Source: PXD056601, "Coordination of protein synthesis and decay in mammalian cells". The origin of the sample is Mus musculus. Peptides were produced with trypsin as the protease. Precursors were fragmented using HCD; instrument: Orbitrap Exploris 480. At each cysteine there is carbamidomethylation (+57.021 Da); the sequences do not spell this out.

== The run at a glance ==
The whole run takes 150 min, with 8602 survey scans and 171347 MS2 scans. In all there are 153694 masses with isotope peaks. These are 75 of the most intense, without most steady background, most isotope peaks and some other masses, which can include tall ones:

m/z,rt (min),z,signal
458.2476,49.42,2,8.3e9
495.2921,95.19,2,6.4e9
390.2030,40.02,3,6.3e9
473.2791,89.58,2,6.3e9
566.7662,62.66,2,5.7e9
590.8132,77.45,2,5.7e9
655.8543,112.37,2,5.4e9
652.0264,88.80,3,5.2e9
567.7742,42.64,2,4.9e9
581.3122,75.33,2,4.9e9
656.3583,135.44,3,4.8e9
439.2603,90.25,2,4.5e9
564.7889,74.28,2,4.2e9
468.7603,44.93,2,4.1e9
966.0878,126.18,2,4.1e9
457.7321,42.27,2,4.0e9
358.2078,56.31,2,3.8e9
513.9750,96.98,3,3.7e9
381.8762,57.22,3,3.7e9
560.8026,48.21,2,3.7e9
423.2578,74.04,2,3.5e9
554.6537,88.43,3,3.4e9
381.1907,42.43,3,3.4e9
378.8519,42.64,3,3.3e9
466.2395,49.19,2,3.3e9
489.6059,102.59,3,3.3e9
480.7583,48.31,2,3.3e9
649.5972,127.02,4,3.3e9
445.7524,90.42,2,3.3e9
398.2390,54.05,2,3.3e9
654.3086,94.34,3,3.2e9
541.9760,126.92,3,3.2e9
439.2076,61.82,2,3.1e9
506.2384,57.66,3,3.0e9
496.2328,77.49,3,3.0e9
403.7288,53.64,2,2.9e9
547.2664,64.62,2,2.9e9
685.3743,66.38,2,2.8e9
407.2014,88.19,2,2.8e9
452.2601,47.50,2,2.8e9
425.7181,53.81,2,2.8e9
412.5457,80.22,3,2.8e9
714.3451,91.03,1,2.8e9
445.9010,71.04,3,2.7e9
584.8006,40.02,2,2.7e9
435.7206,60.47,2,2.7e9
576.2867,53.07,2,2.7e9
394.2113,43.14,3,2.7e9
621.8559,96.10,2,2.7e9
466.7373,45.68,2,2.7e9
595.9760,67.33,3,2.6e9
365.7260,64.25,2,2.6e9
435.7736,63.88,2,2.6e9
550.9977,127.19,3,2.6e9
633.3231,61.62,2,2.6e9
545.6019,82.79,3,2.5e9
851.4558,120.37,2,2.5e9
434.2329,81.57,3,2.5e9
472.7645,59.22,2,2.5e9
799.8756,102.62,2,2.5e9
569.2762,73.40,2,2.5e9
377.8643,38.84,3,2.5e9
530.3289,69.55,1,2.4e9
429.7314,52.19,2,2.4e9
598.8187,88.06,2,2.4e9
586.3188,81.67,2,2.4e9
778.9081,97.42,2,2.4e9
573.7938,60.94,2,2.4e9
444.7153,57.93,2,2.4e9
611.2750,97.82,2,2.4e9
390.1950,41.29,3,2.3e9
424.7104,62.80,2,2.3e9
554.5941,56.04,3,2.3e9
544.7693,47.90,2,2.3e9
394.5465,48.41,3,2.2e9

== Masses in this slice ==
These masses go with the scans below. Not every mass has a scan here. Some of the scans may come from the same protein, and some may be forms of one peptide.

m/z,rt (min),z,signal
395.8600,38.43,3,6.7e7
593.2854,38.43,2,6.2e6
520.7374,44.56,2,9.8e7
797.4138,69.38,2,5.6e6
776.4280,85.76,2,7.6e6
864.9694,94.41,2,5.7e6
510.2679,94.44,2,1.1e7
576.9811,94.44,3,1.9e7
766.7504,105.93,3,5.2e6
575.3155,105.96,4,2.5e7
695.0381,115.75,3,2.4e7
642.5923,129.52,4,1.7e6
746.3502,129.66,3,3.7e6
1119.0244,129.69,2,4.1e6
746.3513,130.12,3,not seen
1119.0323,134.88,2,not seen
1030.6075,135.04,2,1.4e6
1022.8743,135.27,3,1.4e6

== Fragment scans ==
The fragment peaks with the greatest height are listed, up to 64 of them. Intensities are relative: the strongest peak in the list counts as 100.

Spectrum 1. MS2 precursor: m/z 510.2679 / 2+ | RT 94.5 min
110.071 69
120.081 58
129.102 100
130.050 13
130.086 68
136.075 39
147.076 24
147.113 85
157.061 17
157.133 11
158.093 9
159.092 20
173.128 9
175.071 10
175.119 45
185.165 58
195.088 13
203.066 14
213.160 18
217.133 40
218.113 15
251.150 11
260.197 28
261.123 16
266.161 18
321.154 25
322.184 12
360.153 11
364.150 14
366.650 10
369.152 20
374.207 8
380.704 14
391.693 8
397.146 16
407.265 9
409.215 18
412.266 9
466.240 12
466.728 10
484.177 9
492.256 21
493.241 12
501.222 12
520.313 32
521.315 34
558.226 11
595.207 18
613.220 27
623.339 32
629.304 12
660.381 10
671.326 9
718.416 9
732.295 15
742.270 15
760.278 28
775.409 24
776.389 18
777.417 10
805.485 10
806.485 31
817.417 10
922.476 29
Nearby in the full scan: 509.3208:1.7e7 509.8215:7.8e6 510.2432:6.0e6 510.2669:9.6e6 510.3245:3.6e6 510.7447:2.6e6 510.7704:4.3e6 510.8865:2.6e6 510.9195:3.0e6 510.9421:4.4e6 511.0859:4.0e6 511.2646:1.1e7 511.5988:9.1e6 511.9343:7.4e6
What it could be:
#1 PFDFTHKK (98%)
Annotation: {"immonium H": 110.071, "immonium F": 120.081, "y1-18": 129.102, "y1-17": 130.086, "y1": 147.113, "a2": 217.133, "y5-17^2+": 322.184, "b3": 360.153, "int(DFT)": 364.150, "y3": 412.266, "y5": 660.381, "y6": 775.409, "y7": 922.476}

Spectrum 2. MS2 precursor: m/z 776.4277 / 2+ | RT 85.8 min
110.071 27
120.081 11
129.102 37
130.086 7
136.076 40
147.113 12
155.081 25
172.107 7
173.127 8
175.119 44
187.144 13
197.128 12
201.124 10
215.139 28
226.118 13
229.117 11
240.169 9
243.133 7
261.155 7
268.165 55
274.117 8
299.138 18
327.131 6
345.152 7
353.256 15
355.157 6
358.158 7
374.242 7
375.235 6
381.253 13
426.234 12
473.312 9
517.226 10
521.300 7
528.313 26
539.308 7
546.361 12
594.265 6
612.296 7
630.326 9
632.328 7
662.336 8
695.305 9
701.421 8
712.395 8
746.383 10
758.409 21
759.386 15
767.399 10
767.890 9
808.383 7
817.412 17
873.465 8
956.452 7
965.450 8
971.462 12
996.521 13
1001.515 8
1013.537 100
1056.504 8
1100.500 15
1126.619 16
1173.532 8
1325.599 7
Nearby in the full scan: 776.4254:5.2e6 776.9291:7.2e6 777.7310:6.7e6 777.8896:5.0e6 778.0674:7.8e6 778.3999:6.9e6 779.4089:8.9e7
What it could be:
#1 ASPGLLPVANGNSLNK (99%)
Annotation: {"y1-18": 129.102, "y1-17": 130.086, "y1": 147.113, "y2": 261.155, "int(PGL)": 268.165, "y3": 374.242, "b5": 426.234, "b6-18": 521.300, "b6": 539.308, "y6": 632.328, "y7": 746.383, "y8": 817.412, "y10-17": 996.521, "y10": 1013.537, "y11": 1126.619}

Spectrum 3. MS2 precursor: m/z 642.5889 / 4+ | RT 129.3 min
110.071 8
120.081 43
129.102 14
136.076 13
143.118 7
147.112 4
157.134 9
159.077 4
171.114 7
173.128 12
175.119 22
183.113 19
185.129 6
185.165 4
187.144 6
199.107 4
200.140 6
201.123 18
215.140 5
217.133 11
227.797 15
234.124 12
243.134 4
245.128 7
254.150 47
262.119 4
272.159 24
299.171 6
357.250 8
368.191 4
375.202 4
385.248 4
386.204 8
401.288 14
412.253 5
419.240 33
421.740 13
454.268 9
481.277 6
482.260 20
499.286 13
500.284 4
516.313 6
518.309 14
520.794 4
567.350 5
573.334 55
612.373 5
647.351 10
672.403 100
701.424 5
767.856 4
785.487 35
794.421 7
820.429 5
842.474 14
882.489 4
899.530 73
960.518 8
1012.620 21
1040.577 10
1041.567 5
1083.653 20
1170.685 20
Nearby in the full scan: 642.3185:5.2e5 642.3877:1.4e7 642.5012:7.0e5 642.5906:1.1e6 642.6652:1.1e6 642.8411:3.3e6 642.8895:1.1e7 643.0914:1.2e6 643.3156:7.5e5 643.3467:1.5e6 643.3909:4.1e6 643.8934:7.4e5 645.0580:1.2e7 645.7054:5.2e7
What it could be:
#1 NFIEKVEALTKEELEFEVPFR (90%)
Annotation: {"immonium F": 120.081, "y1": 175.119, "a2": 234.124, "b2": 262.119, "b3": 375.202, "y3": 419.240, "y4": 518.309, "y5": 647.351, "y6": 794.421}
Probably mixed in: ISALNIVGDLLR [z=2] - b2 201.123, b3 272.159, y3 401.288, b5 499.286, y4 516.313, y5 573.334, b6 612.373, y6 672.403, y7 785.487, y8 899.530, y9 1012.620, y10 1083.653, y11 1170.685

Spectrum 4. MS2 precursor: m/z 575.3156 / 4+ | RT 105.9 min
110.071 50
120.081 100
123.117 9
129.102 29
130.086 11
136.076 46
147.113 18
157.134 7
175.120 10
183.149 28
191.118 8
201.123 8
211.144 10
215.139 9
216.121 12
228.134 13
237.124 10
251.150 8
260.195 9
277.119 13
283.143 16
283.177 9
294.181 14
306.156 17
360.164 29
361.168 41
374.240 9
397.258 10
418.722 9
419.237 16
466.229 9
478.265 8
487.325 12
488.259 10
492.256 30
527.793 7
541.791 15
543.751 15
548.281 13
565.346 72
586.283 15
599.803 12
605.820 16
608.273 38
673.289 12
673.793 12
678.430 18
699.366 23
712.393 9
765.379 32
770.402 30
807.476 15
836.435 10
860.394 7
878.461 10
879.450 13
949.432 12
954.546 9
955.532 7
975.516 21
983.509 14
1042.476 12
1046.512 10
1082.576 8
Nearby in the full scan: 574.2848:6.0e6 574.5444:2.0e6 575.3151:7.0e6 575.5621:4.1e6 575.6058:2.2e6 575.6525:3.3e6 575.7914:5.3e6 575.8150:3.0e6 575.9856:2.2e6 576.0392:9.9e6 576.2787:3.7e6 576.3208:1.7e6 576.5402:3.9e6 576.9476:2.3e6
What it could be:
#1 SKLNHNAAFVQIPIGLEGDFK (90%)
Annotation: {"immonium H": 110.071, "immonium F": 120.081, "y1-18": 129.102, "y1-17": 130.086, "y1": 147.113, "y2": 294.181, "b8^2+": 418.722, "y4": 466.229, "y9^2+": 488.259, "b9^2+": 492.256, "b10^2+": 541.791, "b11^2+": 605.820, "y7": 765.379, "b8": 836.435, "y8": 878.461, "y9": 975.516, "b9": 983.509, "b10": 1082.576}

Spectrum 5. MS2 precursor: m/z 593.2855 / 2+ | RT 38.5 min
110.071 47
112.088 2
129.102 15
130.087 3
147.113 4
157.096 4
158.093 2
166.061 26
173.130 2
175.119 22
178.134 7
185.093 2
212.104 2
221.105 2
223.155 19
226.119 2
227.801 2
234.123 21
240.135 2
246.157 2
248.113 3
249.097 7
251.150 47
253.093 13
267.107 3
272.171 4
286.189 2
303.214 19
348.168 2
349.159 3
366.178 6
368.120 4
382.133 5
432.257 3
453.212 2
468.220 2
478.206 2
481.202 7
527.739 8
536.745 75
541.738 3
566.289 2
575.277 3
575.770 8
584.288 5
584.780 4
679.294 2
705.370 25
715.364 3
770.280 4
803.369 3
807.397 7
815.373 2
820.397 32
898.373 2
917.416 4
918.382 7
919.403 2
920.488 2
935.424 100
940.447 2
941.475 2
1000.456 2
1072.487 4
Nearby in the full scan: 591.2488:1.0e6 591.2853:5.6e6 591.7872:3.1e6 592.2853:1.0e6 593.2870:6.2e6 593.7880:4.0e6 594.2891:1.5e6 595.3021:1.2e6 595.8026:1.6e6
What it could be:
#1 LHDDLCEKR (99%)
Annotation: {"immonium H": 110.071, "immonium R-17": 112.088, "y1-17": 158.093, "y1": 175.119, "a2": 223.155, "b2": 251.150, "int(HD)": 253.093, "y2-17": 286.189, "y2": 303.214, "b3-18": 348.168, "b3": 366.178, "int(HDD)": 368.120, "y3": 432.257, "a4": 453.212, "y7^2+": 468.220, "b4": 481.202, "y8-18^2+": 527.739, "y8^2+": 536.745, "precursor-18^2+": 584.288, "precursor-17^2+": 584.780, "y5": 705.370, "y6-17": 803.369, "y6": 820.397, "y7-18": 917.416, "y7": 935.424, "y8": 1072.487}

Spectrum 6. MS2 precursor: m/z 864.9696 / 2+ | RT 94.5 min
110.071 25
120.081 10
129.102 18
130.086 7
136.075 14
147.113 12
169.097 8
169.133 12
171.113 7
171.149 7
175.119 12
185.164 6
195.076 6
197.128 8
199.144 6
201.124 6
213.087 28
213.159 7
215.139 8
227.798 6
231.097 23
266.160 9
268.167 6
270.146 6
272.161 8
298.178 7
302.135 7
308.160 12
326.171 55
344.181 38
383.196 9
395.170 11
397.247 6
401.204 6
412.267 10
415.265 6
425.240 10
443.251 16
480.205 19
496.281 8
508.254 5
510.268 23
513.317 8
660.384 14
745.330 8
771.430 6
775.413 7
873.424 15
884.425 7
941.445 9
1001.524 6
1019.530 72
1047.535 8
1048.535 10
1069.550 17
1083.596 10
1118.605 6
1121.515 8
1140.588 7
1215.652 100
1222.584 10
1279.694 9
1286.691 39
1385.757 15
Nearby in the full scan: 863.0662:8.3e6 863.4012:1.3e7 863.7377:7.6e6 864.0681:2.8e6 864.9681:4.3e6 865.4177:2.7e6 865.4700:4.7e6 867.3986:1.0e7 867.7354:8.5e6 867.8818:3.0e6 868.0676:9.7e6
Compared with scan 1, this peptide measures about 709.40 Da heavier. Shared peaks include scan 1's y1, y3, y5 and y6. Moved by the same mass: scan 1's b3 to 1069.550 (b10 here).
What it could be:
#1 ETIVAPVPFDFTHKK (99%)
Annotation: {"immonium H": 110.071, "immonium F": 120.081, "y1-18": 129.102, "y1-17": 130.086, "y1": 147.113, "int(AP)": 169.097, "int(PV-28)": 169.133, "int(VA)": 171.113, "int(IV-28)": 185.164, "int(PV)": 197.128, "b2-18": 213.087, "int(IV)": 213.159, "int(TI)": 215.139, "b2": 231.097, "int(HK)": 266.160, "int(VAP)": 268.167, "b3-18": 326.171, "b3": 344.181, "y3": 412.267, "b4-18": 425.240, "b4": 443.251, "b5-18": 496.281, "y8^2+": 510.268, "y4": 513.317, "y5": 660.384, "int(PFDFTH)": 745.330, "y6": 775.413, "y8-18": 1001.524, "y8": 1019.530, "b10": 1069.550, "y9": 1118.605, "y10": 1215.652, "y11": 1286.691, "y12": 1385.757}

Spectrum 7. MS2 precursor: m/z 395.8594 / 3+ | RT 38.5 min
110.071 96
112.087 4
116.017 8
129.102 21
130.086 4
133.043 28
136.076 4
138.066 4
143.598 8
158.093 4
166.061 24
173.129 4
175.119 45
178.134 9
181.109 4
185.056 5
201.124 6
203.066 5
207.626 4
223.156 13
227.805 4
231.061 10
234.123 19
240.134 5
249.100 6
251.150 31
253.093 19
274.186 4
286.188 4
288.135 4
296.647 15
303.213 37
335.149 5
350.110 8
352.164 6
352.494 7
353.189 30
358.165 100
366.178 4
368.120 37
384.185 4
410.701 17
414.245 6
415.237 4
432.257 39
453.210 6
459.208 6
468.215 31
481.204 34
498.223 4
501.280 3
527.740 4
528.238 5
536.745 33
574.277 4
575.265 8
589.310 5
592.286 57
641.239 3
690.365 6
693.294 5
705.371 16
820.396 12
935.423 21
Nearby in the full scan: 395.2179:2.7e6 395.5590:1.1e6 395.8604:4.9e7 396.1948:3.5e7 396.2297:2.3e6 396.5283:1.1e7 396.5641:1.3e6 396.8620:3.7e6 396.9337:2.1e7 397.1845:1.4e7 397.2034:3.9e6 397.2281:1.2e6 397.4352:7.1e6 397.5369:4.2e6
The same neutral mass as scan 5, in a different charge state and at about the same time. Recurring here: scan 5's y1, y2, y3, y5, y6, y7, y7^2+ and y8^2+.
What it could be:
#1 LHDDLCEKR (99%)
Annotation: {"immonium H": 110.071, "immonium R-17": 112.087, "immonium C(cam)": 133.043, "y2-17^2+": 143.598, "y1-17": 158.093, "y1": 175.119, "int(DD-28)": 203.066, "y3-18^2+": 207.626, "a2": 223.156, "int(DD)": 231.061, "b2": 251.150, "int(HD)": 253.093, "y2-17": 286.188, "y4-17^2+": 288.135, "y4^2+": 296.647, "y2": 303.213, "y5^2+": 353.189, "y8^3+": 358.165, "b3": 366.178, "int(HDD)": 368.120, "y6^2+": 410.701, "y3-18": 414.245, "y3": 432.257, "a4": 453.210, "y7-18^2+": 459.208, "y7^2+": 468.215, "b4": 481.204, "y8-18^2+": 527.740, "y8^2+": 536.745, "y4-18": 574.277, "y4-17": 575.265, "y4": 592.286, "y5": 705.371, "y6": 820.396, "y7": 935.423}

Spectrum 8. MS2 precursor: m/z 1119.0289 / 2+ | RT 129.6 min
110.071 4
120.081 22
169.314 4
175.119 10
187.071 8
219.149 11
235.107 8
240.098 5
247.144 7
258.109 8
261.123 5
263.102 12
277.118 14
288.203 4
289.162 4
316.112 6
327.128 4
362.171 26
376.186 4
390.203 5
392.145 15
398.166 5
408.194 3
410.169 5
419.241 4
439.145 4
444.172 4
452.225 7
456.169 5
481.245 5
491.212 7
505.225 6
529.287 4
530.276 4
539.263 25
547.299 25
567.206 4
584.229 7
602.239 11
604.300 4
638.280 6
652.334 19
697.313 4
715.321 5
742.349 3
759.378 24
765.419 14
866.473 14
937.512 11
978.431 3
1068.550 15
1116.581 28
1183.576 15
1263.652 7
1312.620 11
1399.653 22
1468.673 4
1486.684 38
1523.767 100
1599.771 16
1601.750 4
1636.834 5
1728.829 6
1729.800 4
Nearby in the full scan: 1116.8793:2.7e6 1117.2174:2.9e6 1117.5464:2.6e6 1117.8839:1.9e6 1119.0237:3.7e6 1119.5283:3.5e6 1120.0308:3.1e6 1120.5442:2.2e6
What it could be:
#1 VFDFELSSEDMATLLSYNR (99%)
Annotation: {"immonium F": 120.081, "y1": 175.119, "a2": 219.149, "int(FD-28)": 235.107, "b2": 247.144, "int(FD)": 263.102, "int(FE)": 277.118, "y2": 289.162, "b3": 362.171, "int(FEL)": 390.203, "int(DFE)": 392.145, "int(FDF)": 410.169, "y3": 452.225, "b5": 638.280, "y6": 765.419, "y7": 866.473, "y8": 937.512, "y9": 1068.550, "y10": 1183.576, "y11": 1312.620, "y12": 1399.653, "y13-18": 1468.673, "y13": 1486.684, "y14": 1599.771}

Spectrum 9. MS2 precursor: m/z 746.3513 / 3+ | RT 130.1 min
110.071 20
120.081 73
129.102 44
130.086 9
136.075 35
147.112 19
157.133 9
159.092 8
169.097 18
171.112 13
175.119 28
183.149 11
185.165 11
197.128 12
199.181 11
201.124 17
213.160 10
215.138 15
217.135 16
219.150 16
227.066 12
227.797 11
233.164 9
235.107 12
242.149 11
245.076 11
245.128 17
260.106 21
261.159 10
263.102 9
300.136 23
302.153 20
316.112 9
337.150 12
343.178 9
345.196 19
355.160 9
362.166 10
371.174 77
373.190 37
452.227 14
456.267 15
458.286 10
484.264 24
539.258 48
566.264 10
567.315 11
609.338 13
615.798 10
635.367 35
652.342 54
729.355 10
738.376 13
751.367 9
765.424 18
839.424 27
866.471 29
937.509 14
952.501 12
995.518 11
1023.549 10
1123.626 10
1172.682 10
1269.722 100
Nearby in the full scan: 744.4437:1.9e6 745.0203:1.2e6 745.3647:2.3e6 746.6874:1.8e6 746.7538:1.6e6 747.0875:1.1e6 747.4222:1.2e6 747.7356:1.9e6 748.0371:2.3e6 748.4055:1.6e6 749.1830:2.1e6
The same neutral mass as scan 8, in a different charge state. Recurring here: that scan's b3, y1, y3, y6, y7 and y8.
What it could be:
#1 VFDFELSSEDMATLLSYNR (99%)
Annotation: {"immonium F": 120.081, "immonium Y": 136.075, "y1": 175.119, "a2": 219.150, "b3": 362.166, "y3": 452.227, "y4": 539.258, "y5": 652.342, "b6": 751.367, "y6": 765.424, "y7": 866.471, "y8": 937.509}

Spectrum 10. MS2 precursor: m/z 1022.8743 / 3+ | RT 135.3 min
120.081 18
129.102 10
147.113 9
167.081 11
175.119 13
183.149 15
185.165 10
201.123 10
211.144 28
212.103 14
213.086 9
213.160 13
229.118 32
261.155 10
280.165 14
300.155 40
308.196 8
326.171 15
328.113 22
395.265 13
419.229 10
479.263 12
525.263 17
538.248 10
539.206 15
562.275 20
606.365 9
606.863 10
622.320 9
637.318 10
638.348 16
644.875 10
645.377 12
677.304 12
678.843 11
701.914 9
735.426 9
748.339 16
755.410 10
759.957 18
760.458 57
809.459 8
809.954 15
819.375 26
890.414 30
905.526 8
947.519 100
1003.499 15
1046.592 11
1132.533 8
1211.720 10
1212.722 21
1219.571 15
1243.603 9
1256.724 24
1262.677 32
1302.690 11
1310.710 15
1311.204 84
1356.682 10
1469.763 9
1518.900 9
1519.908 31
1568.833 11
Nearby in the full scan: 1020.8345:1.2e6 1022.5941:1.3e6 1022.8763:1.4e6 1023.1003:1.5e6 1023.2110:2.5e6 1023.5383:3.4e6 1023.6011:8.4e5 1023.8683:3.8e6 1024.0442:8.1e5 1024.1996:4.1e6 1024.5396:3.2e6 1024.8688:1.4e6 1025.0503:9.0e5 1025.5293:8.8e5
What it could be:
#1 LDAFPPELFRPGALPLLSELAAADNCLR (90%)
Annotation: {"immonium F": 120.081, "y1": 175.119, "a2": 201.123, "b2": 229.118, "b3": 300.155, "int(ALPL)": 395.265, "y4": 562.275, "y5": 677.304, "y6": 748.339, "y7": 819.375, "y8": 890.414, "y9": 1003.499, "y10": 1132.533, "y11": 1219.571}

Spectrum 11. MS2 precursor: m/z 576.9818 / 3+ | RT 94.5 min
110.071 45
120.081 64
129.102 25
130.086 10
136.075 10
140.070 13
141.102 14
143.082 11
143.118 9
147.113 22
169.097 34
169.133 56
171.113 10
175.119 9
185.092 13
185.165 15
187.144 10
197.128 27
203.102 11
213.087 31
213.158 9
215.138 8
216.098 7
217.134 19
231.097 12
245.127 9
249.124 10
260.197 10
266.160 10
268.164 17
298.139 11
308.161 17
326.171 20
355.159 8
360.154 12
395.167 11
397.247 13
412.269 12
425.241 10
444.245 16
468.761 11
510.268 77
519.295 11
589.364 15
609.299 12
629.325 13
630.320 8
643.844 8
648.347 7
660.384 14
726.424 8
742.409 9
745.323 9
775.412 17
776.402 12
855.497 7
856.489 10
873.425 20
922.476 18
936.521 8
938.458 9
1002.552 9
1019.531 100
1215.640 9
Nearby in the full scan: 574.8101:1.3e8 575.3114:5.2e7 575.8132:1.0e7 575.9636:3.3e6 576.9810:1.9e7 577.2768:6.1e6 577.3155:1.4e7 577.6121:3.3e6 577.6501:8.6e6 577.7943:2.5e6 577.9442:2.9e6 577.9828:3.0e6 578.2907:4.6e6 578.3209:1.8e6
Same neutral mass as scan 6, at another charge and at about the same time. Shared peaks include scan 6's b2, y1, y3, y5, y6, y8, y8^2+ and y10.
What it could be:
#1 ETIVAPVPFDFTHKK (99%)
Annotation: {"immonium H": 110.071, "immonium F": 120.081, "y1-18": 129.102, "y1-17": 130.086, "int(AP-28)": 141.102, "int(VA-28)": 143.118, "y1": 147.113, "int(AP)": 169.097, "int(PV-28)": 169.133, "int(VA)": 171.113, "int(IV-28)": 185.165, "int(TI-28)": 187.144, "int(PV)": 197.128, "a2": 203.102, "b2-18": 213.087, "int(IV)": 213.158, "int(TI)": 215.138, "int(PF-28)": 217.134, "b2": 231.097, "int(PF)": 245.127, "int(FT)": 249.124, "int(HK)": 266.160, "int(VAP)": 268.164, "b3-18": 326.171, "int(PFD)": 360.154, "y3": 412.269, "b4-18": 425.241, "y8^2+": 510.268, "y11^2+": 643.844, "y5": 660.384, "y6": 775.412, "y7": 922.476, "b9-18": 936.521, "y8": 1019.531, "y10": 1215.640}

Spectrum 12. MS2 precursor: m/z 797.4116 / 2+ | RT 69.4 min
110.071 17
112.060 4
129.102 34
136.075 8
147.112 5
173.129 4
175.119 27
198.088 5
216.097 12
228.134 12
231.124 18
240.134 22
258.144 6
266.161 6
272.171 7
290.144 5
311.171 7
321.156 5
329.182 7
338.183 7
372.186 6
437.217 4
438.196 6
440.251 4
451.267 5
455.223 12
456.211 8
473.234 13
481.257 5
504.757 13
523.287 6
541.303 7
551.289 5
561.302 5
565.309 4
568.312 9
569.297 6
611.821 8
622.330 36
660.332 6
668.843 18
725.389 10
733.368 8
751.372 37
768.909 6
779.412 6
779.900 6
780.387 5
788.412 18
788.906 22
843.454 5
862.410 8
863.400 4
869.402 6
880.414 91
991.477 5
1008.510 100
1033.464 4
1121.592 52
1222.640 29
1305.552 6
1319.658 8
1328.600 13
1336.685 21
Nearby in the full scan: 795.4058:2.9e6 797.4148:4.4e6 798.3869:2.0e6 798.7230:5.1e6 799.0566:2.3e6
What it could be:
#1 GSLNTLKEEGNLYR (99%)
Annotation: {"immonium Y": 136.075, "y1": 175.119, "int(NT-18)": 198.088, "int(NT)": 216.097, "int(LN)": 228.134, "b3-18": 240.134, "b3": 258.144, "int(LNT-18)": 311.171, "y2-17": 321.156, "int(LNT)": 329.182, "y2": 338.183, "b4": 372.186, "y3": 451.267, "b5-18": 455.223, "b5-17": 456.211, "b5": 473.234, "y8^2+": 504.757, "y9^2+": 561.302, "y4": 565.309, "b6-18": 568.312, "b6-17": 569.297, "y10^2+": 611.821, "y5": 622.330, "y11-17^2+": 660.332, "y11^2+": 668.843, "y12^2+": 725.389, "y6-18": 733.368, "y6": 751.372, "y13^2+": 768.909, "precursor-18^2+": 788.412, "precursor-17^2+": 788.906, "b8": 843.454, "y7-18": 862.410, "y7": 880.414, "y8-17": 991.477, "y8": 1008.510, "y9": 1121.592, "y10": 1222.640, "y11-17": 1319.658, "y11": 1336.685}

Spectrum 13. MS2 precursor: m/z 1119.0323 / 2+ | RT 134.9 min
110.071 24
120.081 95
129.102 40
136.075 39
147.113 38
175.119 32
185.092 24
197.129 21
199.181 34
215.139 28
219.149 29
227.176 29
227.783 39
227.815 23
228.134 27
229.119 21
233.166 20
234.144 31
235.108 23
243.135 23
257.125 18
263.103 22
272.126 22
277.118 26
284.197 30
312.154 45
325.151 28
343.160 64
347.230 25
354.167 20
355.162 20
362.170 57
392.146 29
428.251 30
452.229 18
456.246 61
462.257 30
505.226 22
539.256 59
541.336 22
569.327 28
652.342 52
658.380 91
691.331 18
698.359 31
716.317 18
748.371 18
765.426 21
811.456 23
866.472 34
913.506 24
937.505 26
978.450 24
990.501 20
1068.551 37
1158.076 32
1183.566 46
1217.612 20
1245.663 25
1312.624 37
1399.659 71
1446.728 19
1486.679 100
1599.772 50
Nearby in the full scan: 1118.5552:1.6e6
Same precursor as scan 8, but 5 min later. Shared peaks include that scan's y7, y8, y9, y10, y11, y12, y13 and y14.
What it could be:
#1 VFDFELSSEDMATLLSYNR (90%)
Annotation: {"immonium F": 120.081, "immonium Y": 136.075, "y1": 175.119, "a2": 219.149, "b3": 362.170, "int(DFE)": 392.146, "y3": 452.229, "int(DFEL)": 505.226, "y4": 539.256, "y5": 652.342, "y12-18^2+": 691.331, "y6": 765.426, "y7": 866.472, "y8": 937.505, "y9": 1068.551, "y10": 1183.566, "y11": 1312.624, "y12": 1399.659, "y13": 1486.679, "y14": 1599.772}

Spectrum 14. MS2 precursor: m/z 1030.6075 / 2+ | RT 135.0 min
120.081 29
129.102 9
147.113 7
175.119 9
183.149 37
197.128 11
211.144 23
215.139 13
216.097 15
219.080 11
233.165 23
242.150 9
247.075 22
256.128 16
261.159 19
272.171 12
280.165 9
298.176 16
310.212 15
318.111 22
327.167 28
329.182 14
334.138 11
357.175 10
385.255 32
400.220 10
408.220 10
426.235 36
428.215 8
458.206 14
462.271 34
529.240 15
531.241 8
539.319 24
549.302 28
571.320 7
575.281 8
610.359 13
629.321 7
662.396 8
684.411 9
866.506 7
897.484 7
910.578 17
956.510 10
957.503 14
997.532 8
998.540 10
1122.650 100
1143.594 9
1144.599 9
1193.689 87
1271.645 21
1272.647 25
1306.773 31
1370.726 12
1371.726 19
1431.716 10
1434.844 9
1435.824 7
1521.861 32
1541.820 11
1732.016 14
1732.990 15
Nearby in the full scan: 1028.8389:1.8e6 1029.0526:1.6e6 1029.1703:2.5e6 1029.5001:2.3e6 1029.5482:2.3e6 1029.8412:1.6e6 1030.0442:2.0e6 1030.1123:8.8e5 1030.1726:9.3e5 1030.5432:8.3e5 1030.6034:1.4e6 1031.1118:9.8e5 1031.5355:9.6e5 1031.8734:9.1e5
What it could be:
#1 LTIPISQIAPDLILADLPR isolated at M+1 (90%)
Annotation: {"y1": 175.119, "b2-18": 197.128, "b2": 215.139, "y2": 272.171, "int(PIS-18)": 280.165, "int(PIS)": 298.176, "b3-18": 310.212, "int(ISQ)": 329.182, "y3": 385.255, "int(SQIA)": 400.220, "int(PISQ)": 426.235, "int(PISQI)": 539.319, "y5": 571.320, "int(PISQIA)": 610.359, "y6": 684.411, "y16^2+": 866.506, "y8": 910.578, "y10": 1122.650, "y11": 1193.689, "y12": 1306.773, "y13": 1434.844, "y14": 1521.861, "y16": 1732.016}
Probably mixed in: LFADAGLVCITSFISPFAK [z=2] - y1 147.113, b2 261.159, y4 462.271, y5 549.302, b6 575.281, y9 997.532

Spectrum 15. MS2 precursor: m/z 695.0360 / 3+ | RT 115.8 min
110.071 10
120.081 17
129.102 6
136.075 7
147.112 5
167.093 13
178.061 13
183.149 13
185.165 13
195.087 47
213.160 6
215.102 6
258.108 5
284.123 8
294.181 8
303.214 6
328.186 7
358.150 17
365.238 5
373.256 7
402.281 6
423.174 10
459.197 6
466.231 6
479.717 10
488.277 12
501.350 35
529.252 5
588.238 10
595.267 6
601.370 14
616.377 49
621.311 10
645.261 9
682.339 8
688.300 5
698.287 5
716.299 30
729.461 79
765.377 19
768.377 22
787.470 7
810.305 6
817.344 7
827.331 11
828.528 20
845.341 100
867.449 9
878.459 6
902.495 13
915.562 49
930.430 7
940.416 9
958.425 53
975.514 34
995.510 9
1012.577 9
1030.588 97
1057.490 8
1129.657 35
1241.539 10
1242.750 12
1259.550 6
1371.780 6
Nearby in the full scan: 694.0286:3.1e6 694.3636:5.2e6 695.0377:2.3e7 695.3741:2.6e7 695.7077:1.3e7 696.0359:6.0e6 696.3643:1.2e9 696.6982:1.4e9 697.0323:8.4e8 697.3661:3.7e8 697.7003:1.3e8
Against scan 4, the neutral mass is about 215.15 Da lighter. Shared peaks include that scan's y1, y2, y4, y7, y8 and y9. Shifted by that mass: scan 4's b9 to 768.377 (b7 here), b10 to 867.449 (b8 here).
What it could be:
#1 LNHNAAFVQIPIGLEGDFK (90%)
Annotation: {"immonium H": 110.071, "immonium F": 120.081, "y1-18": 129.102, "y1": 147.112, "y2": 294.181, "y4": 466.231, "y5": 595.267, "b6": 621.311, "y7": 765.377, "b7": 768.377, "b8": 867.449, "y8": 878.459, "y9": 975.514, "b9": 995.510}

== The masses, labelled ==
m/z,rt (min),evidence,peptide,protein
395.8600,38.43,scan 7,LHDDLCEKR,Lrrc47
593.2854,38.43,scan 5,LHDDLCEKR,Lrrc47
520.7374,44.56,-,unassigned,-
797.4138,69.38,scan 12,GSLNTLKEEGNLYR,Msto1
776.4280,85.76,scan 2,ASPGLLPVANGNSLNK,Mef2d
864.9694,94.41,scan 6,ETIVAPVPFDFTHKK,Gfm1
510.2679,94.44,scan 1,PFDFTHKK,Gfm1
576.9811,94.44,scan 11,ETIVAPVPFDFTHKK,Gfm1
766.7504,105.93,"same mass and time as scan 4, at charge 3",SKLNHNAAFVQIPIGLEGDFK,Gfm1
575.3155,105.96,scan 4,SKLNHNAAFVQIPIGLEGDFK,Gfm1
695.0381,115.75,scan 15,LNHNAAFVQIPIGLEGDFK,Gfm1
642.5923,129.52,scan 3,NFIEKVEALTKEELEFEVPFR,Supt16h
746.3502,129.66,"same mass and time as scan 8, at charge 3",VFDFELSSEDMATLLSYNR,a variant or close relative of Akr1b1
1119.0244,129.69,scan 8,VFDFELSSEDMATLLSYNR,a variant or close relative of Akr1b1
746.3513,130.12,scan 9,VFDFELSSEDMATLLSYNR,a variant or close relative of Akr1b1
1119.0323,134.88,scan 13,VFDFELSSEDMATLLSYNR,a variant or close relative of Akr1b1
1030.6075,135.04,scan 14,LTIPISQIAPDLILADLPR isolated at M+1,Lrrk2
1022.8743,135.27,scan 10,LDAFPPELFRPGALPLLSELAAADNCLR,Lrrc47

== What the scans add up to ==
- Scans 1, 4, 6, 11 and 15: 4 peptides of Elongation factor G, mitochondrial (Gfm1, Q8K0D5). These scans cover residues 193-213 and 527-541 of its 751 residues.
- Scans 5, 7 and 10: 2 peptides of Leucine-rich repeat-containing protein 47 (Lrrc47, Q505F5). These scans cover residues 167-194 and 361-369 of its 581 residues.